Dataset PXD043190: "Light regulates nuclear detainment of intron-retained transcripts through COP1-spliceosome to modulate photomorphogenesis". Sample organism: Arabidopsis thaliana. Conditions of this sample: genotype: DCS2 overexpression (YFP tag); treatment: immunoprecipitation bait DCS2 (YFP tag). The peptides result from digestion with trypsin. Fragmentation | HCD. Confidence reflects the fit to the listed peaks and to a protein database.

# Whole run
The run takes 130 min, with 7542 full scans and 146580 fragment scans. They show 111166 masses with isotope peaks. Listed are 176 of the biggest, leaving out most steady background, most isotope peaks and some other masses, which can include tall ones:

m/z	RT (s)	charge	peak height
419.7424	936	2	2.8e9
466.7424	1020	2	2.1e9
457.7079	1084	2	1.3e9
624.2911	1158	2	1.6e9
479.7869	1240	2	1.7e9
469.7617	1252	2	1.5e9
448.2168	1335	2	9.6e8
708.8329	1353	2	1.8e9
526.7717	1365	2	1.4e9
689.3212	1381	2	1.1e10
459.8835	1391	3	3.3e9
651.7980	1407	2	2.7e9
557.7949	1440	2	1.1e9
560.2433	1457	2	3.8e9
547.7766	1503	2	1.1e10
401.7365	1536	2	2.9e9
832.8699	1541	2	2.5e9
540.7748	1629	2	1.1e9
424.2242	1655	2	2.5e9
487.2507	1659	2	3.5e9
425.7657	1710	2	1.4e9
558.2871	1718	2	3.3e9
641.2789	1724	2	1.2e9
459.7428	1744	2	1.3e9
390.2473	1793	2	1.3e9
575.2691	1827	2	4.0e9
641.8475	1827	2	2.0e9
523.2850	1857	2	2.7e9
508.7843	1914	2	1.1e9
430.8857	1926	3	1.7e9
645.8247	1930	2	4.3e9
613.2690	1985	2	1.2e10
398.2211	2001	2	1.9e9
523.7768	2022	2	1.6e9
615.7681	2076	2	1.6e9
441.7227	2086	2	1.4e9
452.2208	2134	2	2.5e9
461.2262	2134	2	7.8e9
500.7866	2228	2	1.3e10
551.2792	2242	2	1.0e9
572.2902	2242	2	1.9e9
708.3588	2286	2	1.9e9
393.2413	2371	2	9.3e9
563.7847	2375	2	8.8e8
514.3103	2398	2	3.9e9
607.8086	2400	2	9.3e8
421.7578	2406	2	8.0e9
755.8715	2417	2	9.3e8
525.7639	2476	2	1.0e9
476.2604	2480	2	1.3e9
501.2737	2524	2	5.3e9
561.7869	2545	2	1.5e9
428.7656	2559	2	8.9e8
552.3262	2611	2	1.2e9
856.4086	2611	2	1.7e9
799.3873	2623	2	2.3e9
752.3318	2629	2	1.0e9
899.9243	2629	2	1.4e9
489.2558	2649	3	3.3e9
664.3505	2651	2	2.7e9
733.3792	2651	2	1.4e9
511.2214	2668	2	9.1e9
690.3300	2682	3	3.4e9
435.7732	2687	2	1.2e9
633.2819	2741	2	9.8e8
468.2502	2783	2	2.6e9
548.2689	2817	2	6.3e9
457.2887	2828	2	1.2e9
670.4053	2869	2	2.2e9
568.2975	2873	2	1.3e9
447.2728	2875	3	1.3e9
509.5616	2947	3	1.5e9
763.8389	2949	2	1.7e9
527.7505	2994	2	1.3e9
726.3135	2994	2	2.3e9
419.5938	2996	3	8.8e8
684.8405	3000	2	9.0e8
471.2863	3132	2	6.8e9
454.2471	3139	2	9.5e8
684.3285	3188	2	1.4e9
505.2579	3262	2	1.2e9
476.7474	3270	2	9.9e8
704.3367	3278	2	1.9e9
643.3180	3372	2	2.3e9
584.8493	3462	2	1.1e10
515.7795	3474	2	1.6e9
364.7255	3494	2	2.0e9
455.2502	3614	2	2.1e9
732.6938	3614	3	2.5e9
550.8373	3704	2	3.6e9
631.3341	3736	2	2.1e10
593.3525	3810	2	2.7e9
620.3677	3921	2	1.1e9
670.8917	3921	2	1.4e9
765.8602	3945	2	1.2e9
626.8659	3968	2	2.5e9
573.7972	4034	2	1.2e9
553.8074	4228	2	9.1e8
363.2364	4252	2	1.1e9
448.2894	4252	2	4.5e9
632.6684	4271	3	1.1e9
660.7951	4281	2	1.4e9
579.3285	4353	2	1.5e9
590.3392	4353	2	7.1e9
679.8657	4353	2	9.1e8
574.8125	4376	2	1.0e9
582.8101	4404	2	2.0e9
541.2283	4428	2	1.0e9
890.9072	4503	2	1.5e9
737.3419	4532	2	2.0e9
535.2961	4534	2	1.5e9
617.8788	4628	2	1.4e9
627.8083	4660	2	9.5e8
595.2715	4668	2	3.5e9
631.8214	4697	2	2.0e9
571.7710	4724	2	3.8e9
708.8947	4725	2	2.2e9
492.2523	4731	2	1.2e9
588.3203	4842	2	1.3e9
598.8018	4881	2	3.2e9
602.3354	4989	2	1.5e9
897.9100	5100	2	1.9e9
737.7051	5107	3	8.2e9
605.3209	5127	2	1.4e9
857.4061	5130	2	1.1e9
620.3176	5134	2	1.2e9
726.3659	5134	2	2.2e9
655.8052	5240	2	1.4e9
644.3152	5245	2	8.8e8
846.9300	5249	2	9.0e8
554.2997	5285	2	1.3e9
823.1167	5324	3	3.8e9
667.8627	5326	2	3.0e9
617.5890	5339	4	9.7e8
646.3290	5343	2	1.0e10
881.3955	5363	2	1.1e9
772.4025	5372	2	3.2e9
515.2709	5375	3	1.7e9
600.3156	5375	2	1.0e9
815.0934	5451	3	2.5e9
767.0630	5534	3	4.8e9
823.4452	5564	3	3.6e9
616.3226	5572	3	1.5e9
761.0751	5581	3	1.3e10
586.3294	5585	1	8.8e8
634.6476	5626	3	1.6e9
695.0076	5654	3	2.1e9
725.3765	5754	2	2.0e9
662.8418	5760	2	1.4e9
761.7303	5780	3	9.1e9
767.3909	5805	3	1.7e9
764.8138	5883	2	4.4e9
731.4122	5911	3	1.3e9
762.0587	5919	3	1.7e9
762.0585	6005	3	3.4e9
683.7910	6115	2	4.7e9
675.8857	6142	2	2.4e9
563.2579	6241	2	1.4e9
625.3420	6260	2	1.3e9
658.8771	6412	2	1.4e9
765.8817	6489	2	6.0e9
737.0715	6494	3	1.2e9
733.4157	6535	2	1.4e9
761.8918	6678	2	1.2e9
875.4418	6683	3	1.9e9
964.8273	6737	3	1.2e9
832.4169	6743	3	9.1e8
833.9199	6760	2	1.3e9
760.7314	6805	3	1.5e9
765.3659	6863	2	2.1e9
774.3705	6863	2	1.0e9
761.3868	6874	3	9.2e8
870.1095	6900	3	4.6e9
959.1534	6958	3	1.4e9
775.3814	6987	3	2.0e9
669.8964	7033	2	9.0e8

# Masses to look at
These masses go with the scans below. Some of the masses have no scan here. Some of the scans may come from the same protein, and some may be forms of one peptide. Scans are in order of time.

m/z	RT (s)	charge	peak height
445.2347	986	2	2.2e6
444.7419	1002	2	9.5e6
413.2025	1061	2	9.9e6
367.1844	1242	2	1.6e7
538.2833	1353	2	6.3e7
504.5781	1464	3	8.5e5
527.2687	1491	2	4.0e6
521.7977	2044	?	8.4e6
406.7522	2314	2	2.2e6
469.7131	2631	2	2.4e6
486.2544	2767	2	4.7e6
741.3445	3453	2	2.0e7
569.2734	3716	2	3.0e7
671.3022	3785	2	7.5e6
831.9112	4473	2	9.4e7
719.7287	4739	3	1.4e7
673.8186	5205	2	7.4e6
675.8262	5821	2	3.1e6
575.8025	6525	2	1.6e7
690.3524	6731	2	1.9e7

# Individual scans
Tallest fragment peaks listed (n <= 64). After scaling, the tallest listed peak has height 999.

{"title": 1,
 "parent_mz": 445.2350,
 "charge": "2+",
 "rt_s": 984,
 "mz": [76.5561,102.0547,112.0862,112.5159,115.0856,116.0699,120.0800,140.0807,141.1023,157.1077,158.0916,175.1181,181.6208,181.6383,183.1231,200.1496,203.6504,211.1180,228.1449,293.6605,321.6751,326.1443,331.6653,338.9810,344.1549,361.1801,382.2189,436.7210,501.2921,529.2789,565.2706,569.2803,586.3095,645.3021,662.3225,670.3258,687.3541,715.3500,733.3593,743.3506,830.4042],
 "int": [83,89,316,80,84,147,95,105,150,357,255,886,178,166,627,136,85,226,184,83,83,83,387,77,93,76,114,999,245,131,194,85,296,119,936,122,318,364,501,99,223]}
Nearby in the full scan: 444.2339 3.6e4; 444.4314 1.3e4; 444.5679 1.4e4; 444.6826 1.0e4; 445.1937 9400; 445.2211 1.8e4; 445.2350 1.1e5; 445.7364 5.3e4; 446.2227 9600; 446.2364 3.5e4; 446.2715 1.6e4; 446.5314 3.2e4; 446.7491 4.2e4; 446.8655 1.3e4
Peptide: RAPGFGER
Confidence: 0.99
Other contenders: none
Marked peaks: 102.05 Imm-E, 112.09 Imm-R-NH3, 120.08 Imm-F, 157.11 y1-H2O, 158.09 y1-NH3, 175.12 y1, 200.15 a2, 211.12 b2-NH3, 228.14 b2, 293.66 b6++, 331.67 y6++, 344.15 y3-NH3, 361.18 y3, 382.22 b4, 436.72 precursor-NH3++, 565.27 y5, 569.28 b6-NH3, 586.31 b6, 645.30 y6-NH3, 662.32 y6, 687.35 a7, 715.35 b7, 733.36 y7

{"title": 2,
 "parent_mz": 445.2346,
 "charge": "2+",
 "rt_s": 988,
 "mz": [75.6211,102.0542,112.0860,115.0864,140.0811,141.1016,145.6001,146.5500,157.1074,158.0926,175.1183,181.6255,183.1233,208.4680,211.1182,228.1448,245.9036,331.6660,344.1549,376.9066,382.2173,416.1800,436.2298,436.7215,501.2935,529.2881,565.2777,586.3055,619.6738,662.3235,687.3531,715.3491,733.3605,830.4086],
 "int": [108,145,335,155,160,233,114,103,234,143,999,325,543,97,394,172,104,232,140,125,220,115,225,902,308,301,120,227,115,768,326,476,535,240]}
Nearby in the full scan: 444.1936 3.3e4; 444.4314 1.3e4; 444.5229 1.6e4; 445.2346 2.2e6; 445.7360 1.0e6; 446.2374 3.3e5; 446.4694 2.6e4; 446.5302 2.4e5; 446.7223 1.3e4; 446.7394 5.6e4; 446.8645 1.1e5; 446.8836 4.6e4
The same precursor as scan 1 and at about the same time. Recurring here: that scan's b4, b6, b7, y1, y5, y6, y6++ and y7.
Peptide: RAPGFGER
Confidence: 0.99
Other contenders: none
Marked peaks: 102.05 Imm-E, 112.09 Imm-R-NH3, 157.11 y1-H2O, 158.09 y1-NH3, 175.12 y1, 211.12 b2-NH3, 228.14 b2, 331.67 y6++, 344.15 y3-NH3, 382.22 b4, 436.23 precursor-H2O++, 436.72 precursor-NH3++, 501.29 a5, 529.29 b5, 565.28 y5, 586.31 b6, 662.32 y6, 687.35 a7, 715.35 b7, 733.36 y7

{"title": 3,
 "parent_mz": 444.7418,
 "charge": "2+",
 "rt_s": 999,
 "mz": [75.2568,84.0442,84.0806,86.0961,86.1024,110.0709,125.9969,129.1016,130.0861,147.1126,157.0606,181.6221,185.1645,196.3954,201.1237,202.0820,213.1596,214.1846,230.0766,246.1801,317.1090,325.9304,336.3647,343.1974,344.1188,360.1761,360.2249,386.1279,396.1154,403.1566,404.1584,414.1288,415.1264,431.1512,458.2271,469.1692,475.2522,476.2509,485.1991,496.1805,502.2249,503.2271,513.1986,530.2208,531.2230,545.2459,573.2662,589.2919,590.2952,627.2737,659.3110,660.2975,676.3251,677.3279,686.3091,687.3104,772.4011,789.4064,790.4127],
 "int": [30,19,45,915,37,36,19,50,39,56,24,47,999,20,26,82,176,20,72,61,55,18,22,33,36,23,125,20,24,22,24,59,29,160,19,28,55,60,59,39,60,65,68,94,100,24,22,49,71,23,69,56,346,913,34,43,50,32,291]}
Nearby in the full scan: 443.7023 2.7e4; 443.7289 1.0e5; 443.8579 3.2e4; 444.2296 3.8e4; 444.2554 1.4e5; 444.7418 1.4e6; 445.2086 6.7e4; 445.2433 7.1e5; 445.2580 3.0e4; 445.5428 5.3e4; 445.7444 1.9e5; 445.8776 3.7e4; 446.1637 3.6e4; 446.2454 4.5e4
Peptide: VLSNDNVK
Confidence: 0.99
Other contenders: none
Marked peaks: 84.08 Imm-K-NH3, 86.10 Imm-L/I, 129.10 y1-H2O, 130.09 y1-NH3, 147.11 y1, 185.16 a2, 201.12 LS internal, 202.08 SN internal, 213.16 b2, 230.08 ND internal, 246.18 y2, 317.11 SND internal, 343.20 y3-NH3, 344.12 NDN internal, 360.22 y3, 431.15 SNDN internal, 458.23 y4-NH3, 475.25 y4, 589.29 y5, 676.33 y6, 789.41 y7

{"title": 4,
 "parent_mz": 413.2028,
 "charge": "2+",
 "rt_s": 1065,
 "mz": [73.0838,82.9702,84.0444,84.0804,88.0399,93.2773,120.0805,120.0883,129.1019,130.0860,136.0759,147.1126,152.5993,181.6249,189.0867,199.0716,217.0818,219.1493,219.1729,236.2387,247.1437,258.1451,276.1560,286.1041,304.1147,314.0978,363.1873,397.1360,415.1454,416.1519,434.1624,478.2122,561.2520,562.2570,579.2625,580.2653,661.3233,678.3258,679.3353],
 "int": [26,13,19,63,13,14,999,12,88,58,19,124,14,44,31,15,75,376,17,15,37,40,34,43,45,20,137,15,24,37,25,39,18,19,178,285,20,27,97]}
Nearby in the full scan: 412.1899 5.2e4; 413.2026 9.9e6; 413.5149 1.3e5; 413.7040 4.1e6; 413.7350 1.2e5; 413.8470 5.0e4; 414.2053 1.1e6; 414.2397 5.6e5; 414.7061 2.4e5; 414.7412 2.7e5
Peptide: FVTDSEK
Confidence: 0.99
Other contenders: none
Marked peaks: 84.04 Imm-E-H2O, 84.08 Imm-K-NH3, 88.04 Imm-D, 120.08 Imm-F, 129.10 y1-H2O, 130.09 y1-NH3, 147.11 y1, 189.09 TD-CO internal, 199.07 TD-H2O internal, 217.08 TD internal, 219.15 a2, 247.14 b2, 258.15 y2-H2O, 276.16 y2, 286.10 TDS-H2O internal, 304.11 TDS internal, 363.19 y3, 478.21 y4, 561.25 y5-H2O, 579.26 y5, 678.33 y6

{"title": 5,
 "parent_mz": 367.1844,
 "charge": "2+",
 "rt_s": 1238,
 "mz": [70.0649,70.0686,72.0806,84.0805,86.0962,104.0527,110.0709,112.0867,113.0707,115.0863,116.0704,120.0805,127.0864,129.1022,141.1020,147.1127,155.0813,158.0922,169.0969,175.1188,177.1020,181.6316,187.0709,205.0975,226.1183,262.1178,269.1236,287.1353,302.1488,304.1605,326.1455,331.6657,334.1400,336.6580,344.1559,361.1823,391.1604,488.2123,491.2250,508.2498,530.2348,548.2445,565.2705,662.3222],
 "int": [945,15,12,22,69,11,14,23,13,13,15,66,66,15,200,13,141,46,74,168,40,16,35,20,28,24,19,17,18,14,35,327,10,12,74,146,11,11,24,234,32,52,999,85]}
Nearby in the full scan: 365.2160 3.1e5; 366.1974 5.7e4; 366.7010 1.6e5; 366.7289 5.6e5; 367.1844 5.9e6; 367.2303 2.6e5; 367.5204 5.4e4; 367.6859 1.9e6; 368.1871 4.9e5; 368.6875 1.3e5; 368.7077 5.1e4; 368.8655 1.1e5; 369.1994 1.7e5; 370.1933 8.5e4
Relative to scan 2, the neutral mass is about 156.10 Da lighter. The peaks in common include that scan's y1, y5, y6 and y6++. Shifted by that mass: scan 2's b4 to 226.12 (b3 here).
Peptide: APGFGER
Confidence: 0.99
Other contenders: none
Marked peaks: 70.06 Imm-P, 112.09 Imm-R-NH3, 120.08 Imm-F, 127.09 PG-CO internal, 141.10 a2, 155.08 PG internal, 158.09 y1-NH3, 169.10 b2, 175.12 y1, 177.10 GF-CO internal, 187.07 GE internal, 205.10 GF internal, 226.12 b3, 262.12 GFG internal, 287.14 y2-NH3, 302.15 PGF internal, 304.16 y2, 331.67 y6++, 334.14 FGE internal, 344.16 y3-NH3, 361.18 y3, 391.16 GFGE internal, 488.21 PGFGE internal, 491.23 y4-NH3, 508.25 y4, 548.24 y5-NH3, 565.27 y5, 662.32 y6

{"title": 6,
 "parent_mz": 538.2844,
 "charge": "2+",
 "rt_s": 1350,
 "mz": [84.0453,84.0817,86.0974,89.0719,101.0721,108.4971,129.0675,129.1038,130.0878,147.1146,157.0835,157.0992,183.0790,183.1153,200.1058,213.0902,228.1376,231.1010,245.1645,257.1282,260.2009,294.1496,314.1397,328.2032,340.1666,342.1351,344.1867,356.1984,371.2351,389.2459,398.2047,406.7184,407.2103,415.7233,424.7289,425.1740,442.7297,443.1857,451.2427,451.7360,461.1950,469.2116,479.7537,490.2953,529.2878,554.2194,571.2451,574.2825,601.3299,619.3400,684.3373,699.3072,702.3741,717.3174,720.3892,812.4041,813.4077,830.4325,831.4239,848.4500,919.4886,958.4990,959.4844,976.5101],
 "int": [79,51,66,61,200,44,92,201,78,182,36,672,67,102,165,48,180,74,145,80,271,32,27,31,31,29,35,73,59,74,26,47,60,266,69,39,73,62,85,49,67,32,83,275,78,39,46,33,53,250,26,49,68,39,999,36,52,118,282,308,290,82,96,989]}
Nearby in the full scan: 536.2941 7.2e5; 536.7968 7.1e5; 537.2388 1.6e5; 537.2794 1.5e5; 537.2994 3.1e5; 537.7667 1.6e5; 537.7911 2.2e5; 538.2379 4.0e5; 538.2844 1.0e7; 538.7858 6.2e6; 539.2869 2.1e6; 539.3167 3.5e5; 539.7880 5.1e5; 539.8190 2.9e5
Peptide: VGAQTETELK
Confidence: 0.99
Other contenders: none
Marked peaks: 84.05 Imm-E-H2O, 84.08 Imm-K-NH3, 86.10 Imm-L/I, 101.07 Imm-Q, 129.07 GA internal, 129.10 a2, 130.09 y1-NH3, 147.11 y1, 157.10 b2, 200.11 AQ internal, 213.09 TE-H2O internal, 228.14 b3, 231.10 TE internal, 257.13 GAQ internal, 260.20 y2, 328.20 a4, 344.19 TEL internal, 356.20 b4, 371.24 y3-H2O, 389.25 y3, 415.72 y7-H2O++, 424.73 y7++, 451.24 y8-H2O++, 451.74 y8-NH3++, 461.20 TETE internal, 479.75 y9-H2O++, 490.30 y4, 529.29 precursor-H2O++, 601.33 y5-H2O, 619.34 y5, 702.37 y6-H2O, 720.39 y6, 830.43 y7-H2O, 831.42 y7-NH3, 848.45 y7, 919.49 y8, 958.50 y9-H2O, 959.48 y9-NH3, 976.51 y9

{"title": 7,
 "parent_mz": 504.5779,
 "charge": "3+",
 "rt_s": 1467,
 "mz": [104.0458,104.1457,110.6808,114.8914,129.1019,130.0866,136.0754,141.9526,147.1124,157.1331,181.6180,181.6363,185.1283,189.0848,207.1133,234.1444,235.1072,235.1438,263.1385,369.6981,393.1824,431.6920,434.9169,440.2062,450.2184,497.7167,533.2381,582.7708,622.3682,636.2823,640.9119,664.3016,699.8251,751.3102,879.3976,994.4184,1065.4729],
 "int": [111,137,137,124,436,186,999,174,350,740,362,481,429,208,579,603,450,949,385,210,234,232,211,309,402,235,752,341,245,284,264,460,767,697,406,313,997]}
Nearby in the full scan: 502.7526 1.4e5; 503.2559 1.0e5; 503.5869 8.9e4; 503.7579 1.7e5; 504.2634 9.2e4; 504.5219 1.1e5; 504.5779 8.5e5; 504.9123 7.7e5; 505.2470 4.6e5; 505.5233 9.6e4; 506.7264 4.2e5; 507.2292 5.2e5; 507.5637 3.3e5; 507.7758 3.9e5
Peptide: IAYVADKDADSESK
Confidence: 0.99
Other contenders: none
Marked peaks: 129.10 y1-H2O, 130.09 y1-NH3, 136.08 Imm-Y, 147.11 y1, 157.13 a2, 185.13 b2, 207.11 AY-CO internal, 234.14 y2, 235.11 AY internal, 235.14 YV-CO internal, 263.14 YV internal, 431.69 y8-NH3++, 440.21 y8++, 450.22 y4, 497.72 y9++, 533.24 y10++, 582.77 y11++, 636.28 y6, 664.30 y12++, 699.83 y13++, 751.31 y7, 879.40 y8, 1065.47 y10

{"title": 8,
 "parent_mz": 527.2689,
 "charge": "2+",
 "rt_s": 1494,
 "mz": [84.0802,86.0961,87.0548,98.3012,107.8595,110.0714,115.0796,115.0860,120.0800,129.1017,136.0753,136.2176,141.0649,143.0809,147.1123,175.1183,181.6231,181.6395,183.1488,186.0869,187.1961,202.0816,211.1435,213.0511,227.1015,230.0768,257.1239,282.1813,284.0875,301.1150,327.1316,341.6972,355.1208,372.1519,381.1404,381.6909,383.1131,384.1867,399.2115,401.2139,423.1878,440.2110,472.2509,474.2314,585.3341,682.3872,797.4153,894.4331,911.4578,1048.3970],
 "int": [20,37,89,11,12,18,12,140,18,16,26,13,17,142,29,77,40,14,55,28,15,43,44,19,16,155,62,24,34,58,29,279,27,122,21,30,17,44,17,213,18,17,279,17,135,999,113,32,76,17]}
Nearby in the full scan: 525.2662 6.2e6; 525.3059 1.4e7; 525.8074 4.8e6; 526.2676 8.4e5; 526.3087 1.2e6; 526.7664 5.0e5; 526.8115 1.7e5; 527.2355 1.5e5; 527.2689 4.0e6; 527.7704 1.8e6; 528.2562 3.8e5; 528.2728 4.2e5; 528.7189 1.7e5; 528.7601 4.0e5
Peptide: AANDPIAPER
Confidence: 0.99
Other contenders: none
Marked peaks: 86.10 Imm-L/I, 87.05 Imm-N, 115.09 a2, 143.08 b2, 175.12 y1, 183.15 PI-CO internal, 186.09 AN internal, 202.08 ND-CO internal, 211.14 PI internal, 227.10 PE internal, 230.08 ND internal, 257.12 b3, 282.18 PIA internal, 301.12 AND internal, 327.13 NDP internal, 341.70 y6++, 355.12 b4-NH3, 372.15 b4, 384.19 y3-NH3, 399.21 y7++, 401.21 y3, 440.21 NDPI internal, 472.25 y4, 585.33 y5, 682.39 y6, 797.42 y7, 894.43 y8-NH3, 911.46 y8

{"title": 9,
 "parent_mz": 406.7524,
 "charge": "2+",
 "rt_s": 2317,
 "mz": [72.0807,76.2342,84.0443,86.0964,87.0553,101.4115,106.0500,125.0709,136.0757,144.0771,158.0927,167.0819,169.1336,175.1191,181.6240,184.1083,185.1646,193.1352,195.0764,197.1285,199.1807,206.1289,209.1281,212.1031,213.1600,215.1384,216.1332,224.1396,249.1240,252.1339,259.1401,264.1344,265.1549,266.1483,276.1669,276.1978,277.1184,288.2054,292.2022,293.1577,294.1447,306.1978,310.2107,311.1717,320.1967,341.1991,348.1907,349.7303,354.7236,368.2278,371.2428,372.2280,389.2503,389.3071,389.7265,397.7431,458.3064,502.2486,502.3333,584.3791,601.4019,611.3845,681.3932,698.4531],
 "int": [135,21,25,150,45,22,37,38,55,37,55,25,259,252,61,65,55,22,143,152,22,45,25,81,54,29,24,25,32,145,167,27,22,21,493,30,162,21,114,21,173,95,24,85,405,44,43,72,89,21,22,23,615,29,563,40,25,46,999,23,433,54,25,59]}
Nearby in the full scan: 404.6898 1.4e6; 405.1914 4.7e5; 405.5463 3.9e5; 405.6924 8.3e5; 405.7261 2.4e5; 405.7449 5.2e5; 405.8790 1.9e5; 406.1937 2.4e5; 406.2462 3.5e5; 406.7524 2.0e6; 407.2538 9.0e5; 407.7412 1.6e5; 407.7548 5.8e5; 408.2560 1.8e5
Peptide: NPVLITR
Confidence: 0.99
Other contenders: none
Marked peaks: 72.08 Imm-V, 86.10 Imm-L/I, 87.06 a1, 158.09 y1-NH3, 169.13 PV-CO internal, 175.12 y1, 184.11 a2, 185.16 VL-CO internal, 195.08 b2-NH3, 197.13 PV internal, 212.10 b2, 213.16 VL internal, 215.14 IT internal, 259.14 y2-NH3, 276.17 y2, 292.20 y5-H2O++, 293.16 b3-H2O, 294.14 b3-NH3, 310.21 PVL internal, 311.17 b3, 349.73 y6++, 371.24 y3-H2O, 372.23 y3-NH3, 389.25 y3, 397.74 precursor-H2O++, 502.33 y4, 584.38 y5-NH3, 601.40 y5, 698.45 y6

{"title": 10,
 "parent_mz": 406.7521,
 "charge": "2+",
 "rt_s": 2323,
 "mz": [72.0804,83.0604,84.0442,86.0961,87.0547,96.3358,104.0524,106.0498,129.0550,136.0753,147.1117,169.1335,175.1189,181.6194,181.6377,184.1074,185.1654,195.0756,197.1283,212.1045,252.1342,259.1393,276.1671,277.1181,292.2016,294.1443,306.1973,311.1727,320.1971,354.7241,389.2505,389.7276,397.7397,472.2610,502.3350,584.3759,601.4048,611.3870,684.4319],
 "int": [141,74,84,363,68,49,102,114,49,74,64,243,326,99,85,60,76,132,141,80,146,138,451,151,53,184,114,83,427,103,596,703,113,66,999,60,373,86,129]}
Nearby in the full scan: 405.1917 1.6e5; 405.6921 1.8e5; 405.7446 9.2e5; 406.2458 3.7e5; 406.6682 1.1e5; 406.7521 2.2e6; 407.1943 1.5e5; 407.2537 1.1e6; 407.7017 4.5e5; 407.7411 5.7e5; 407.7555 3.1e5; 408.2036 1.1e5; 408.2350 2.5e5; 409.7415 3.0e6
The same precursor as scan 9 and at about the same time. The peaks in common include scan 9's b2, b3, y1, y2, y3, y4 and y5.
Peptide: NPVLITR
Confidence: 0.99
Other contenders: none
Marked peaks: 72.08 Imm-V, 86.10 Imm-L/I, 87.05 a1, 169.13 PV-CO internal, 175.12 y1, 184.11 a2, 195.08 b2-NH3, 197.13 PV internal, 212.10 b2, 259.14 y2-NH3, 276.17 y2, 292.20 y5-H2O++, 294.14 b3-NH3, 311.17 b3, 389.25 y3, 502.34 y4, 584.38 y5-NH3, 601.40 y5

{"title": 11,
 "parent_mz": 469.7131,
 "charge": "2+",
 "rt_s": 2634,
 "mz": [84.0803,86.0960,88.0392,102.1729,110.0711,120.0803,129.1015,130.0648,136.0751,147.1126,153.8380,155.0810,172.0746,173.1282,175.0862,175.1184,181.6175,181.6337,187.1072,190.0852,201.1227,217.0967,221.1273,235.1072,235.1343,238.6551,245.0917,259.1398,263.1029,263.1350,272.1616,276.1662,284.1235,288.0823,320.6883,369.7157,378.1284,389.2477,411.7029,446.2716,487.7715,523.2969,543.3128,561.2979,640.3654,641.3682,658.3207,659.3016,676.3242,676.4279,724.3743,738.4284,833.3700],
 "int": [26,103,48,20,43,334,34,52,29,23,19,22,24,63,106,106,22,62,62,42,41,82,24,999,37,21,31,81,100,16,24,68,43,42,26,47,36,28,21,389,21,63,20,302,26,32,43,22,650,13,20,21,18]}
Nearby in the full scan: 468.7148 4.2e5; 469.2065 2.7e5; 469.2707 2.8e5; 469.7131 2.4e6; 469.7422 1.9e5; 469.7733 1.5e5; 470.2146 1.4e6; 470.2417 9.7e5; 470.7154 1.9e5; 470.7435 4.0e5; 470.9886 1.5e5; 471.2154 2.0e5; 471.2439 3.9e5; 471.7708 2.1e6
Peptide: DFDDGLTR
Confidence: 0.99
Other contenders: none
Marked peaks: 86.10 Imm-L/I, 88.04 a1, 120.08 Imm-F, 175.12 y1, 235.11 a2, 245.09 b2-H2O, 259.14 y2-NH3, 263.10 b2, 272.16 GLT internal, 276.17 y2, 288.08 DDG internal, 378.13 b3, 389.25 y3, 446.27 y4, 561.30 y5, 659.30 y6-NH3, 676.32 y6

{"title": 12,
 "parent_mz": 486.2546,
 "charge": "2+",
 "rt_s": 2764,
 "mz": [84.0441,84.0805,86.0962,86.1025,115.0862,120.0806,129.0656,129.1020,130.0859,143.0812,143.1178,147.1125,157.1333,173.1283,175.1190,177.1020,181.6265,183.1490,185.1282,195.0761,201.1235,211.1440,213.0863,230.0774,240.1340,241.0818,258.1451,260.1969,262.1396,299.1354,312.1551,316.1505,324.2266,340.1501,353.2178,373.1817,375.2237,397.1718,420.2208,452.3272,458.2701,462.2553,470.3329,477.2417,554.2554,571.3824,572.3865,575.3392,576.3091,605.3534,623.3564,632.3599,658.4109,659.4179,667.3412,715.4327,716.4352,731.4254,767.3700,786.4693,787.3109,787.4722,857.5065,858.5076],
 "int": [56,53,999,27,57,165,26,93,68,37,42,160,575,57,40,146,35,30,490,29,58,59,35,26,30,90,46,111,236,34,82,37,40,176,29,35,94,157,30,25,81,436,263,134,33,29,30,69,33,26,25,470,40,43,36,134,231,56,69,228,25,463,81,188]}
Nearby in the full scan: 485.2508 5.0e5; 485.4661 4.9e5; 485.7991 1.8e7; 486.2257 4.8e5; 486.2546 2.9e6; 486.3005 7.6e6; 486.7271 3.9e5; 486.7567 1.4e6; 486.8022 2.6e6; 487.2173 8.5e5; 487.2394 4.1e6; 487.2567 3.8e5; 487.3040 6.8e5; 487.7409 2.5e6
Peptide: EE[Dehydrated]VGLSLDK
Confidence: 0.45
Other contenders: E[Dehydrated]EVGLSLDK [0.45]
Marked peaks, taking the likeliest candidate: 84.04 Imm-E-H2O, 84.08 Imm-K-NH3, 86.10 Imm-L/I, 129.10 y1-H2O, 130.09 y1-NH3, 147.11 y1, 173.13 LS-CO internal, 201.12 LS internal, 213.09 a2, 240.13 GLS-H2O internal, 241.08 b2, 258.15 GLS internal, 262.14 y2, 312.16 a3, 316.15 SLD internal, 340.15 b3, 375.22 y3, 397.17 b4, 462.26 y4, 575.34 y5, 632.36 y6, 731.43 y7

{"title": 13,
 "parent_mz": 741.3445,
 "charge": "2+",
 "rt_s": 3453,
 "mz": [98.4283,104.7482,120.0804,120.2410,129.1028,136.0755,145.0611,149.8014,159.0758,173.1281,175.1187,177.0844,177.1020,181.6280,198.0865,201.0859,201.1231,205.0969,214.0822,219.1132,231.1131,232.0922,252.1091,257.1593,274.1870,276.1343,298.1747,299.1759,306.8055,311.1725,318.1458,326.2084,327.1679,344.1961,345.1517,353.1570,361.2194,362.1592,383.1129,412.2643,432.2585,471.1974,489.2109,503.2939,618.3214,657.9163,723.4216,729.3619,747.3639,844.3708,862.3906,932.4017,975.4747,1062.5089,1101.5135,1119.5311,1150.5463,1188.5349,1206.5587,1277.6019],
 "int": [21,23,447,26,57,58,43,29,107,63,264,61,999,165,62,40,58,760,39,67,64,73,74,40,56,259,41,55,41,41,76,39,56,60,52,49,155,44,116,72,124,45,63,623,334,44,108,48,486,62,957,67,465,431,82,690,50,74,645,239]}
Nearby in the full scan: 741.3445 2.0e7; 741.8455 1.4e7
Peptide: GFASGSLDEDAASVR
Confidence: 0.99
Other contenders: none
Marked peaks: 120.08 Imm-F, 145.06 SG internal, 159.08 AS internal, 173.13 SL-CO internal, 175.12 y1, 177.10 a2, 201.12 SL internal, 205.10 b2, 214.08 SGS-H2O internal, 219.11 FA internal, 232.09 SGS internal, 257.16 y2-NH3, 274.19 y2, 276.13 b3, 344.20 y3-NH3, 345.15 b4-H2O, 361.22 y3, 432.26 y4, 489.21 b6-H2O, 503.29 y5, 618.32 y6, 747.36 y7, 862.39 y8, 975.47 y9, 1062.51 y10, 1101.51 y11-H2O, 1119.53 y11, 1206.56 y12, 1277.60 y13

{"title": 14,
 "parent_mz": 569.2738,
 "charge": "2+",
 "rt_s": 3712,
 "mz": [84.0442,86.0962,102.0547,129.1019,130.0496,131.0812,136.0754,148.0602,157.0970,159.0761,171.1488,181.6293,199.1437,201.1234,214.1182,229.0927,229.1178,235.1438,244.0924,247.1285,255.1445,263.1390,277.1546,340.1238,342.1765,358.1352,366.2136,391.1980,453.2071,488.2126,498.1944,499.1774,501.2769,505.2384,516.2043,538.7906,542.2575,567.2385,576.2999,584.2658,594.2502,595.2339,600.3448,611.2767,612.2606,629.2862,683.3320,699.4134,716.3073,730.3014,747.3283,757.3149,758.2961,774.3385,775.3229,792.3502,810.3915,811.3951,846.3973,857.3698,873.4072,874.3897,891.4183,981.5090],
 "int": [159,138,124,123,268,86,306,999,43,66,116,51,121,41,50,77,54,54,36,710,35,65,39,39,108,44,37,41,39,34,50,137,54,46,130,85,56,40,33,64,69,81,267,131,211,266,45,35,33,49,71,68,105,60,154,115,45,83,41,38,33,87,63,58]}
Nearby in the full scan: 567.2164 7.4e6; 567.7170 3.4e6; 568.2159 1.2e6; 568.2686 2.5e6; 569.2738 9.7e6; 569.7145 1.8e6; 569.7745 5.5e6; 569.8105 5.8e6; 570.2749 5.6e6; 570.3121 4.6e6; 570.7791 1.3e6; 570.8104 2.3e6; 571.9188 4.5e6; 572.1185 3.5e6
Peptide: SAENNLYVVE
Confidence: 0.99
Other contenders: none
Marked peaks: 84.04 Imm-E-H2O, 86.10 Imm-L/I, 102.05 Imm-E, 130.05 y1-H2O, 131.08 a2, 136.08 Imm-Y, 148.06 y1, 159.08 b2, 171.15 VV-CO internal, 199.14 VV internal, 229.09 NN internal, 229.12 y2-H2O, 235.14 YV-CO internal, 244.09 EN internal, 247.13 y2, 263.14 YV internal, 277.15 LY internal, 340.12 ENN-H2O internal, 342.18 NNL internal, 358.14 ENN internal, 391.20 NLY internal, 488.21 a5, 498.19 b5-H2O, 499.18 b5-NH3, 505.24 NNLY internal, 516.20 b5, 611.28 b6-H2O, 612.26 b6-NH3, 629.29 b6, 774.34 b7-H2O, 775.32 b7-NH3, 792.35 b7, 873.41 b8-H2O, 874.39 b8-NH3, 891.42 b8

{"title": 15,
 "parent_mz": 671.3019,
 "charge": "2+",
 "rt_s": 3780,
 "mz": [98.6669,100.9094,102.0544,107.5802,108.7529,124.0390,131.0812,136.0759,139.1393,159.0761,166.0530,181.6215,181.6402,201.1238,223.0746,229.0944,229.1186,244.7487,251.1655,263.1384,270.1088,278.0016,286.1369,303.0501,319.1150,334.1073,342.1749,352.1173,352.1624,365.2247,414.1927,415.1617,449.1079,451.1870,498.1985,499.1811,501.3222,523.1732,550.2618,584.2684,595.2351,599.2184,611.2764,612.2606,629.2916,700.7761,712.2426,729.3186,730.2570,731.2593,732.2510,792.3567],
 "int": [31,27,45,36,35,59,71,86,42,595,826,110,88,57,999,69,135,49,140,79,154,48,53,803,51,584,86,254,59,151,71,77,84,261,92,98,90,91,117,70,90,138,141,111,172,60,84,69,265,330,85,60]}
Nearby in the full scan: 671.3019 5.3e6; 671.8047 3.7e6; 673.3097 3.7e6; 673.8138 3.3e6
Against scan 14, the neutral mass is about 204.06 Da heavier. Recurring here: scan 14's b2, b6 and b7. Shifted by that mass: that scan's y1 to 352.12 (y3 here), y2 to 451.19 (y4 here).
Peptide: SAENNLYVVEGM[Oxidation]
Confidence: 0.99
Other contenders: none
Marked peaks: 102.05 Imm-E, 131.08 a2, 136.08 Imm-Y, 159.08 b2, 166.05 y1, 201.12 VE-CO internal, 223.07 y2, 229.09 NN internal, 229.12 VE internal, 263.14 YV internal, 270.11 b3-H2O, 334.11 y3-H2O, 342.17 NNL internal, 352.12 y3, 451.19 y4, 498.20 b5-H2O, 499.18 b5-NH3, 550.26 y5, 611.28 b6-H2O, 612.26 b6-NH3, 629.29 b6, 792.36 b7

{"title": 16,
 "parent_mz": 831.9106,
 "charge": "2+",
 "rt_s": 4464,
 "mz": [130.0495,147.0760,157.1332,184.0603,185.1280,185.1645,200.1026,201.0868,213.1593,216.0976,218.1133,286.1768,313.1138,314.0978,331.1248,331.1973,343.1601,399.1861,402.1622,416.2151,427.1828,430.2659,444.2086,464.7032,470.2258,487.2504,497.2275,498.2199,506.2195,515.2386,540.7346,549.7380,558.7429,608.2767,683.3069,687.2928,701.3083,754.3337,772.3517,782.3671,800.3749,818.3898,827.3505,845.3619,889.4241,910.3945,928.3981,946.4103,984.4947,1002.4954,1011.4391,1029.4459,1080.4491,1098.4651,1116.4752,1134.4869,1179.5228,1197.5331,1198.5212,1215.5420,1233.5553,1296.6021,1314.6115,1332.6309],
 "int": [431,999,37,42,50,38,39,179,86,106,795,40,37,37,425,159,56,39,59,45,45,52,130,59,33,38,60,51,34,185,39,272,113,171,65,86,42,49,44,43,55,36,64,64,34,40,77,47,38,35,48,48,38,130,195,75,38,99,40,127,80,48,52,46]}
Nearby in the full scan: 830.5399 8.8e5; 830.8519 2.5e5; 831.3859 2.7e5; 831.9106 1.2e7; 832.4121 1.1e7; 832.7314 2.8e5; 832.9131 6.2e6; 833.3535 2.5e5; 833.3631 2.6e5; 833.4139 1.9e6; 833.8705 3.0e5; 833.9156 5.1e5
Peptide: TNDLAGDGTTTSVVLAQ
Confidence: 0.99
Other contenders: none
Marked peaks: 130.05 y1-NH3, 147.08 y1, 157.13 LA-CO internal, 185.13 LA internal, 185.16 VL-CO internal, 200.10 y2-H2O, 201.09 y2-NH3, 213.16 VL internal, 216.10 b2, 218.11 y2, 286.18 SVV internal, 313.11 b3-H2O, 314.10 b3-NH3, 331.12 b3, 331.20 y3, 343.16 NDL internal, 416.22 a4, 427.18 b4-NH3, 430.27 y4, 444.21 b4, 498.22 b5-NH3, 687.29 b7, 827.35 b9-H2O, 845.36 b9, 928.40 b10-H2O, 946.41 b10, 1029.45 b11-H2O, 1116.48 b12-H2O, 1134.49 b12, 1215.54 b13-H2O, 1233.56 b13, 1314.61 b14-H2O, 1332.63 b14

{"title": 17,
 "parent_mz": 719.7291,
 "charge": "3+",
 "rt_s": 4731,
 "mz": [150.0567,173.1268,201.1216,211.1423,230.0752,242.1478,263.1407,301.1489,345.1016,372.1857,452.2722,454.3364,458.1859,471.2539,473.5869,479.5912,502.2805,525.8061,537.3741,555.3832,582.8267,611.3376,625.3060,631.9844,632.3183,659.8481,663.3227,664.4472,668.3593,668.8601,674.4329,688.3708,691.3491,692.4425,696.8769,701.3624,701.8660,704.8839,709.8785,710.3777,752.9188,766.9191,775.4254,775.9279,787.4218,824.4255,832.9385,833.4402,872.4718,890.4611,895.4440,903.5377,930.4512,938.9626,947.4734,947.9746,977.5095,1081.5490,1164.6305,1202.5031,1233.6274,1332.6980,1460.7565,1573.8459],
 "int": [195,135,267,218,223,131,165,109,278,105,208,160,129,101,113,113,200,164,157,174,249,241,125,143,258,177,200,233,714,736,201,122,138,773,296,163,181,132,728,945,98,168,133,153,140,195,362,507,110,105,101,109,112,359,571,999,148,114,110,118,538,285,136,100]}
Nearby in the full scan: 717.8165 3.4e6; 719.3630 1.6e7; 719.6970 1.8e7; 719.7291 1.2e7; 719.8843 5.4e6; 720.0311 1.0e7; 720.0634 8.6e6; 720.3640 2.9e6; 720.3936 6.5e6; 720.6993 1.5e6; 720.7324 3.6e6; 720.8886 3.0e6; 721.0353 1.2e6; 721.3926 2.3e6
Peptide: LSGGVAVIQVGAQTETELKEK
Confidence: 0.90
Other contenders: none
Marked peaks: 173.13 a2, 201.12 b2, 787.42 y14++, 872.47 y16++, 977.51 y8, 1233.63 y11, 1332.70 y12, 1460.76 y13, 1573.85 y14

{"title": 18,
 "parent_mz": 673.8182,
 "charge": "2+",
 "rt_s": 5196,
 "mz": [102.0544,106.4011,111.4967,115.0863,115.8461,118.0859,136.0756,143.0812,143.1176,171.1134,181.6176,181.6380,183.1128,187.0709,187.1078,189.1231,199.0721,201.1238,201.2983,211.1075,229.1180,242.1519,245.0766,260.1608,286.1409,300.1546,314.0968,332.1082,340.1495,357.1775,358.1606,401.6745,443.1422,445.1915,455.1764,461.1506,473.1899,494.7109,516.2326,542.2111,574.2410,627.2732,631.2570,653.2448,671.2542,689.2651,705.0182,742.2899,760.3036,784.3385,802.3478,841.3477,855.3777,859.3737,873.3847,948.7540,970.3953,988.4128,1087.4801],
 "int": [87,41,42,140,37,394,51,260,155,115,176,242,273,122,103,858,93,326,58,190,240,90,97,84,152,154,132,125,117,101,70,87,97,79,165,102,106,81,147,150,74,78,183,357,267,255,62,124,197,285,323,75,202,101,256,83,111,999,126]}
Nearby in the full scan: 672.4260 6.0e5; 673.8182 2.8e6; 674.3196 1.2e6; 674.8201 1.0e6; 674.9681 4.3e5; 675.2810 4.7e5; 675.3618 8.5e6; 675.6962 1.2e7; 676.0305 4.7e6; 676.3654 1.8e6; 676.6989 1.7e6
Peptide: EVEDSELADVAAV
Confidence: 0.99
Other contenders: none
Marked peaks: 102.05 a1, 115.09 AA-CO internal, 118.09 y1, 143.08 AA internal, 171.11 y2-H2O, 187.07 AD internal, 189.12 y2, 201.12 a2, 211.11 b2-H2O, 229.12 b2, 242.15 y3-H2O, 245.08 ED internal, 260.16 y3, 286.14 ADV internal, 300.15 LAD internal, 314.10 EDS-H2O internal, 332.11 EDS internal, 340.15 b3-H2O, 357.18 ADVA internal, 358.16 b3, 445.19 a4, 455.18 b4-H2O, 461.15 EDSE internal, 473.19 b4, 542.21 b5-H2O, 671.25 b6-H2O, 689.27 b6, 784.34 b7-H2O, 802.35 b7, 855.38 b8-H2O, 873.38 b8, 970.40 b9-H2O, 988.41 b9, 1087.48 b10

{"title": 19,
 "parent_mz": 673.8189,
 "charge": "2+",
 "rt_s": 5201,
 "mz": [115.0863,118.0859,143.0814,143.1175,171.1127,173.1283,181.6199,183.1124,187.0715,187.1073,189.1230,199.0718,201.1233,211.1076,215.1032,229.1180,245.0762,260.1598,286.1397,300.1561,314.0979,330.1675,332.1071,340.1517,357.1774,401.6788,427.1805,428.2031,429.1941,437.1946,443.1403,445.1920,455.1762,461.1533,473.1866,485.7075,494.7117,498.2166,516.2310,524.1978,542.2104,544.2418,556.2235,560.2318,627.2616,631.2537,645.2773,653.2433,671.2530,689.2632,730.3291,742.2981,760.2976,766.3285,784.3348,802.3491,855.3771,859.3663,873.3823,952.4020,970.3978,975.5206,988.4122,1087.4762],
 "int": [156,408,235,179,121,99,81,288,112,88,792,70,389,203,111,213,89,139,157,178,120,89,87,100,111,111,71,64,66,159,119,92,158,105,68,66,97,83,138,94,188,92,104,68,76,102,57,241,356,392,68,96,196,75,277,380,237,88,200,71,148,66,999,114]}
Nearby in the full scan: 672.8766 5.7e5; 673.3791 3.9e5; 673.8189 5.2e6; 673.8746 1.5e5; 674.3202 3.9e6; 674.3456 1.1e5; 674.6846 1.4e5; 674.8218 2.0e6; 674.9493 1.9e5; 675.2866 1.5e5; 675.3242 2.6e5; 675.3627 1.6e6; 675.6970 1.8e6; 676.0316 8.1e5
The same precursor as scan 18 and at about the same time. Shared peaks include scan 18's b6, b7, b8, b9, b10, y1, y2 and y3.
Peptide: EVEDSELADVAAV
Confidence: 0.99
Other contenders: none
Marked peaks: 115.09 AA-CO internal, 118.09 y1, 143.08 AA internal, 171.11 y2-H2O, 187.07 AD internal, 187.11 DV-CO internal, 189.12 y2, 201.12 a2, 211.11 b2-H2O, 215.10 DV internal, 229.12 b2, 245.08 ED internal, 260.16 y3, 286.14 ADV internal, 300.16 LAD internal, 314.10 EDS-H2O internal, 330.17 a3, 332.11 EDS internal, 340.15 b3-H2O, 357.18 ADVA internal, 429.19 ELAD internal, 445.19 a4, 455.18 b4-H2O, 461.15 EDSE internal, 473.19 b4, 542.21 b5-H2O, 671.25 b6-H2O, 689.26 b6, 784.33 b7-H2O, 802.35 b7, 855.38 b8-H2O, 873.38 b8, 970.40 b9-H2O, 988.41 b9, 1087.48 b10

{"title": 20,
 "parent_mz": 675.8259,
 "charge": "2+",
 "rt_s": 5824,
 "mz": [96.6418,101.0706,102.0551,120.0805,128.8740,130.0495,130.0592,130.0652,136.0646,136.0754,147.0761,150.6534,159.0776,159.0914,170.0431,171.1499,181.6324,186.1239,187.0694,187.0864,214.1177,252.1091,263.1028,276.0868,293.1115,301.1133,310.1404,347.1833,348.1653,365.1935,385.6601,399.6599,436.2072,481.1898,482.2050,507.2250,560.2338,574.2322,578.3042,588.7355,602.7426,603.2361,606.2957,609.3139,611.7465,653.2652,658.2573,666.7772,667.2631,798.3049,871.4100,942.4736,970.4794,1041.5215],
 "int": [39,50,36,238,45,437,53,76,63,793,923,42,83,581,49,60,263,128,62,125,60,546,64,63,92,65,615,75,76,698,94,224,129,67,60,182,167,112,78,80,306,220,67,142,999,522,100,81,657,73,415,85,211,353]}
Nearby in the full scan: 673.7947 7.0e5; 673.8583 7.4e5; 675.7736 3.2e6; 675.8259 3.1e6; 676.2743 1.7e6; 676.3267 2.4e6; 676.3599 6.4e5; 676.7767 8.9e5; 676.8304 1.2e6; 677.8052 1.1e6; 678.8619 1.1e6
Peptide: NHIPFFDVAYQ
Confidence: 0.99
Other contenders: none
Marked peaks: 101.07 Imm-Q, 120.08 Imm-F, 130.05 y1-NH3, 136.08 Imm-Y, 147.08 y1, 252.11 b2, 263.10 FD internal, 293.11 y2-NH3, 310.14 y2, 347.18 b3-H2O, 348.17 b3-NH3, 365.19 b3, 436.21 b7++, 507.23 PFFD internal, 606.30 PFFDV internal, 609.31 b5, 871.41 b7, 970.48 b8, 1041.52 b9

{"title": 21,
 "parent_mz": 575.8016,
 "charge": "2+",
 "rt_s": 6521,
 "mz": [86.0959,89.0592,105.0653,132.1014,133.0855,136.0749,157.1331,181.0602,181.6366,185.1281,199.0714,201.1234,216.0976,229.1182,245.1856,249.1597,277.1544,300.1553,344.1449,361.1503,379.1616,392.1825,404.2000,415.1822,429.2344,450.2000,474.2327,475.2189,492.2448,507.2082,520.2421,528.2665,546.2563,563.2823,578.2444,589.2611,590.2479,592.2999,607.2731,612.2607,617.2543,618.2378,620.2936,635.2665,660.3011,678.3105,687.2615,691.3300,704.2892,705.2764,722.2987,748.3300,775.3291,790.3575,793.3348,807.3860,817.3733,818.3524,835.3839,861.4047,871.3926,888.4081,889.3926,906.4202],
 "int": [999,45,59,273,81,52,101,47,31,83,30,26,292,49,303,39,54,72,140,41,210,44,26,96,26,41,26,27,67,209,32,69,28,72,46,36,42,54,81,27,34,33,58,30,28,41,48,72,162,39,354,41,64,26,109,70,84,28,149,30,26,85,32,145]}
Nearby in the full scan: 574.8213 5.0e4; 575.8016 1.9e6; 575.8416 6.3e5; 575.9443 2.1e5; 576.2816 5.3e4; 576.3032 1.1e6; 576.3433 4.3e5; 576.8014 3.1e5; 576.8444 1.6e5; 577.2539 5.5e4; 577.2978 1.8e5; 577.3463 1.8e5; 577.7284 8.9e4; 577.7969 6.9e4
Peptide: SQYLDDIAIL
Confidence: 0.95
Other contenders: none
Marked peaks: 86.10 Imm-L/I, 132.10 y1, 136.07 Imm-Y, 157.13 IA-CO internal, 185.13 IA internal, 199.07 b2-NH3, 201.12 LD-CO internal, 216.10 b2, 229.12 LD internal, 245.19 y2, 249.16 YL-CO internal, 277.15 YL internal, 300.16 DIA internal, 344.14 LDD internal, 361.15 b3-H2O, 379.16 b3, 392.18 YLD internal, 415.18 DDIA internal, 474.23 b4-H2O, 475.22 b4-NH3, 492.24 b4, 507.21 YLDD internal, 520.24 QYLD internal, 589.26 b5-H2O, 590.25 b5-NH3, 607.27 b5, 704.29 b6-H2O, 705.28 b6-NH3, 722.30 b6, 807.39 a7, 817.37 b7-H2O, 818.35 b7-NH3, 835.38 b7, 888.41 b8-H2O, 889.39 b8-NH3, 906.42 b8

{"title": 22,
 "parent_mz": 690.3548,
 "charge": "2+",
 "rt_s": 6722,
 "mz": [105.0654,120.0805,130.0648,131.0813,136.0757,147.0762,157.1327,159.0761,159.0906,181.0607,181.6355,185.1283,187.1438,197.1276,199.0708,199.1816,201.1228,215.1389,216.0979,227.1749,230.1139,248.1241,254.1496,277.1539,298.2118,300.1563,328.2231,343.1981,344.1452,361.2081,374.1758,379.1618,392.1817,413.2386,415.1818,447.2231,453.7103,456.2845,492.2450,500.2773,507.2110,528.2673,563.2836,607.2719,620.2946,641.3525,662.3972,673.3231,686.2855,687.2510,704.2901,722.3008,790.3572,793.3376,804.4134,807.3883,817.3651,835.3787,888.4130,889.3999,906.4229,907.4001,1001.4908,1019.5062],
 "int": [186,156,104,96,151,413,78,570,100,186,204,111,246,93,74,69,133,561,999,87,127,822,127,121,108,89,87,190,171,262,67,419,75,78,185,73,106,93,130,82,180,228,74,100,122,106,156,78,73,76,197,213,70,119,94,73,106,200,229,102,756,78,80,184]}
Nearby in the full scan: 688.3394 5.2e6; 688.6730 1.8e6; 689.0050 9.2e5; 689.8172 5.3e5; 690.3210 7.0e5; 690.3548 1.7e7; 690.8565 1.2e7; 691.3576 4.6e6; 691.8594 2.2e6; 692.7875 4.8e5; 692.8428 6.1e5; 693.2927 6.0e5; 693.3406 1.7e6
Relative to scan 21, the neutral mass is about 229.11 Da heavier. Recurring here: scan 21's b2, b3, b4, b5, b6, b7 and b8. Moved by the same mass: scan 21's y1 to 361.21 (y4 here).
Peptide: SQYLDDIAILTGA
Confidence: 0.99
Other contenders: none
Marked peaks: 131.08 TG-CO internal, 136.08 Imm-Y, 147.08 y2, 157.13 IA-CO internal, 159.08 TG internal, 185.13 IA internal, 187.14 LT-CO internal, 197.13 LT-H2O internal, 199.07 b2-NH3, 199.18 IL-CO internal, 215.14 LT internal, 216.10 b2, 227.17 IL internal, 230.11 y3-H2O, 248.12 y3, 277.15 YL internal, 298.21 IAI internal, 300.16 DIA internal, 328.22 ILT internal, 343.20 y4-H2O, 344.15 LDD internal, 361.21 y4, 379.16 b3, 392.18 YLD internal, 413.24 DIAI internal, 415.18 DDIA internal, 456.28 y5-H2O, 492.25 b4, 507.21 YLDD internal, 607.27 b5, 704.29 b6-H2O, 722.30 b6, 807.39 a7, 817.37 b7-H2O, 835.38 b7, 888.41 b8-H2O, 889.40 b8-NH3, 906.42 b8, 1001.49 b9-H2O, 1019.51 b9

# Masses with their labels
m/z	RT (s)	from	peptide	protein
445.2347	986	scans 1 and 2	RAPGFGER	CPN60B1
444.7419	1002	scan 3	VLSNDNVK	CPN60B1
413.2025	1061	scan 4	FVTDSEK	CPN60B1 (or a close relative)
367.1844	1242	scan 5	APGFGER	CPN60B1 (or a close relative)
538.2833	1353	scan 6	VGAQTETELK	CPN60B1 (or a close relative)
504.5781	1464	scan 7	IAYVADKDADSESK	NUP133
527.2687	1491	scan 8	AANDPIAPER	hypothetical protein (A0A7G2EVQ0)
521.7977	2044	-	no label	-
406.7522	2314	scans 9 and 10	NPVLITR	CPN60B1 (or a close relative)
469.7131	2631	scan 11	DFDDGLTR	hypothetical protein (A0A7G2EVQ0)
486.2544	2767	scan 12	EE[Dehydrated]VGLSLDK (site uncertain)	CPN60B1 (or a close relative)
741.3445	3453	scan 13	GFASGSLDEDAASVR	ASP5
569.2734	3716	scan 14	SAENNLYVVE	CPN60B1 (or a close relative)
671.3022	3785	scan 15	SAENNLYVVEGM[Oxidation]	CPN60B1 (or a close relative)
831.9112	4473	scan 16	TNDLAGDGTTTSVVLAQ	CPN60B1 (or a close relative)
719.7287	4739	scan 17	LSGGVAVIQVGAQTETELKEK	CPN60B1 (or a close relative)
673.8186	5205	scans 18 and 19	EVEDSELADVAAV	CPN60B1 (or a close relative)
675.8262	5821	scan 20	NHIPFFDVAYQ	ASP5
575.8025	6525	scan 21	SQYLDDIAIL	CPN60B1 (or a close relative)
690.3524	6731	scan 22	SQYLDDIAILTGA	CPN60B1 (or a close relative)

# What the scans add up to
- Scans 1, 2, 3, 4, 5, 6, 9, 10, 12, 14, 15, 16, 17, 18, 19, 21 and 22: 14 peptides of Chaperonin 60 subunit beta 1, chloroplastic (CPN60B1, P21240). These scans cover residues 136-152, 167-173, 192-204, 236-247, 258-264, 331-338, 340-352, 357-365, 426-446 and 525-532 of its 600 residues. 12 of the peptides could also come from a close relative.
- Scans 8 and 11: 2 peptides of hypothetical protein (AT9943_LOCUS13278, A0A7G2EVQ0). These scans cover residues 401-408 and 441-450 of its 521 residues.
- Scans 13 and 20: 2 peptides of Aspartate aminotransferase, chloroplastic (ASP5, P46248). These scans cover residues 256-281 of its 453 residues.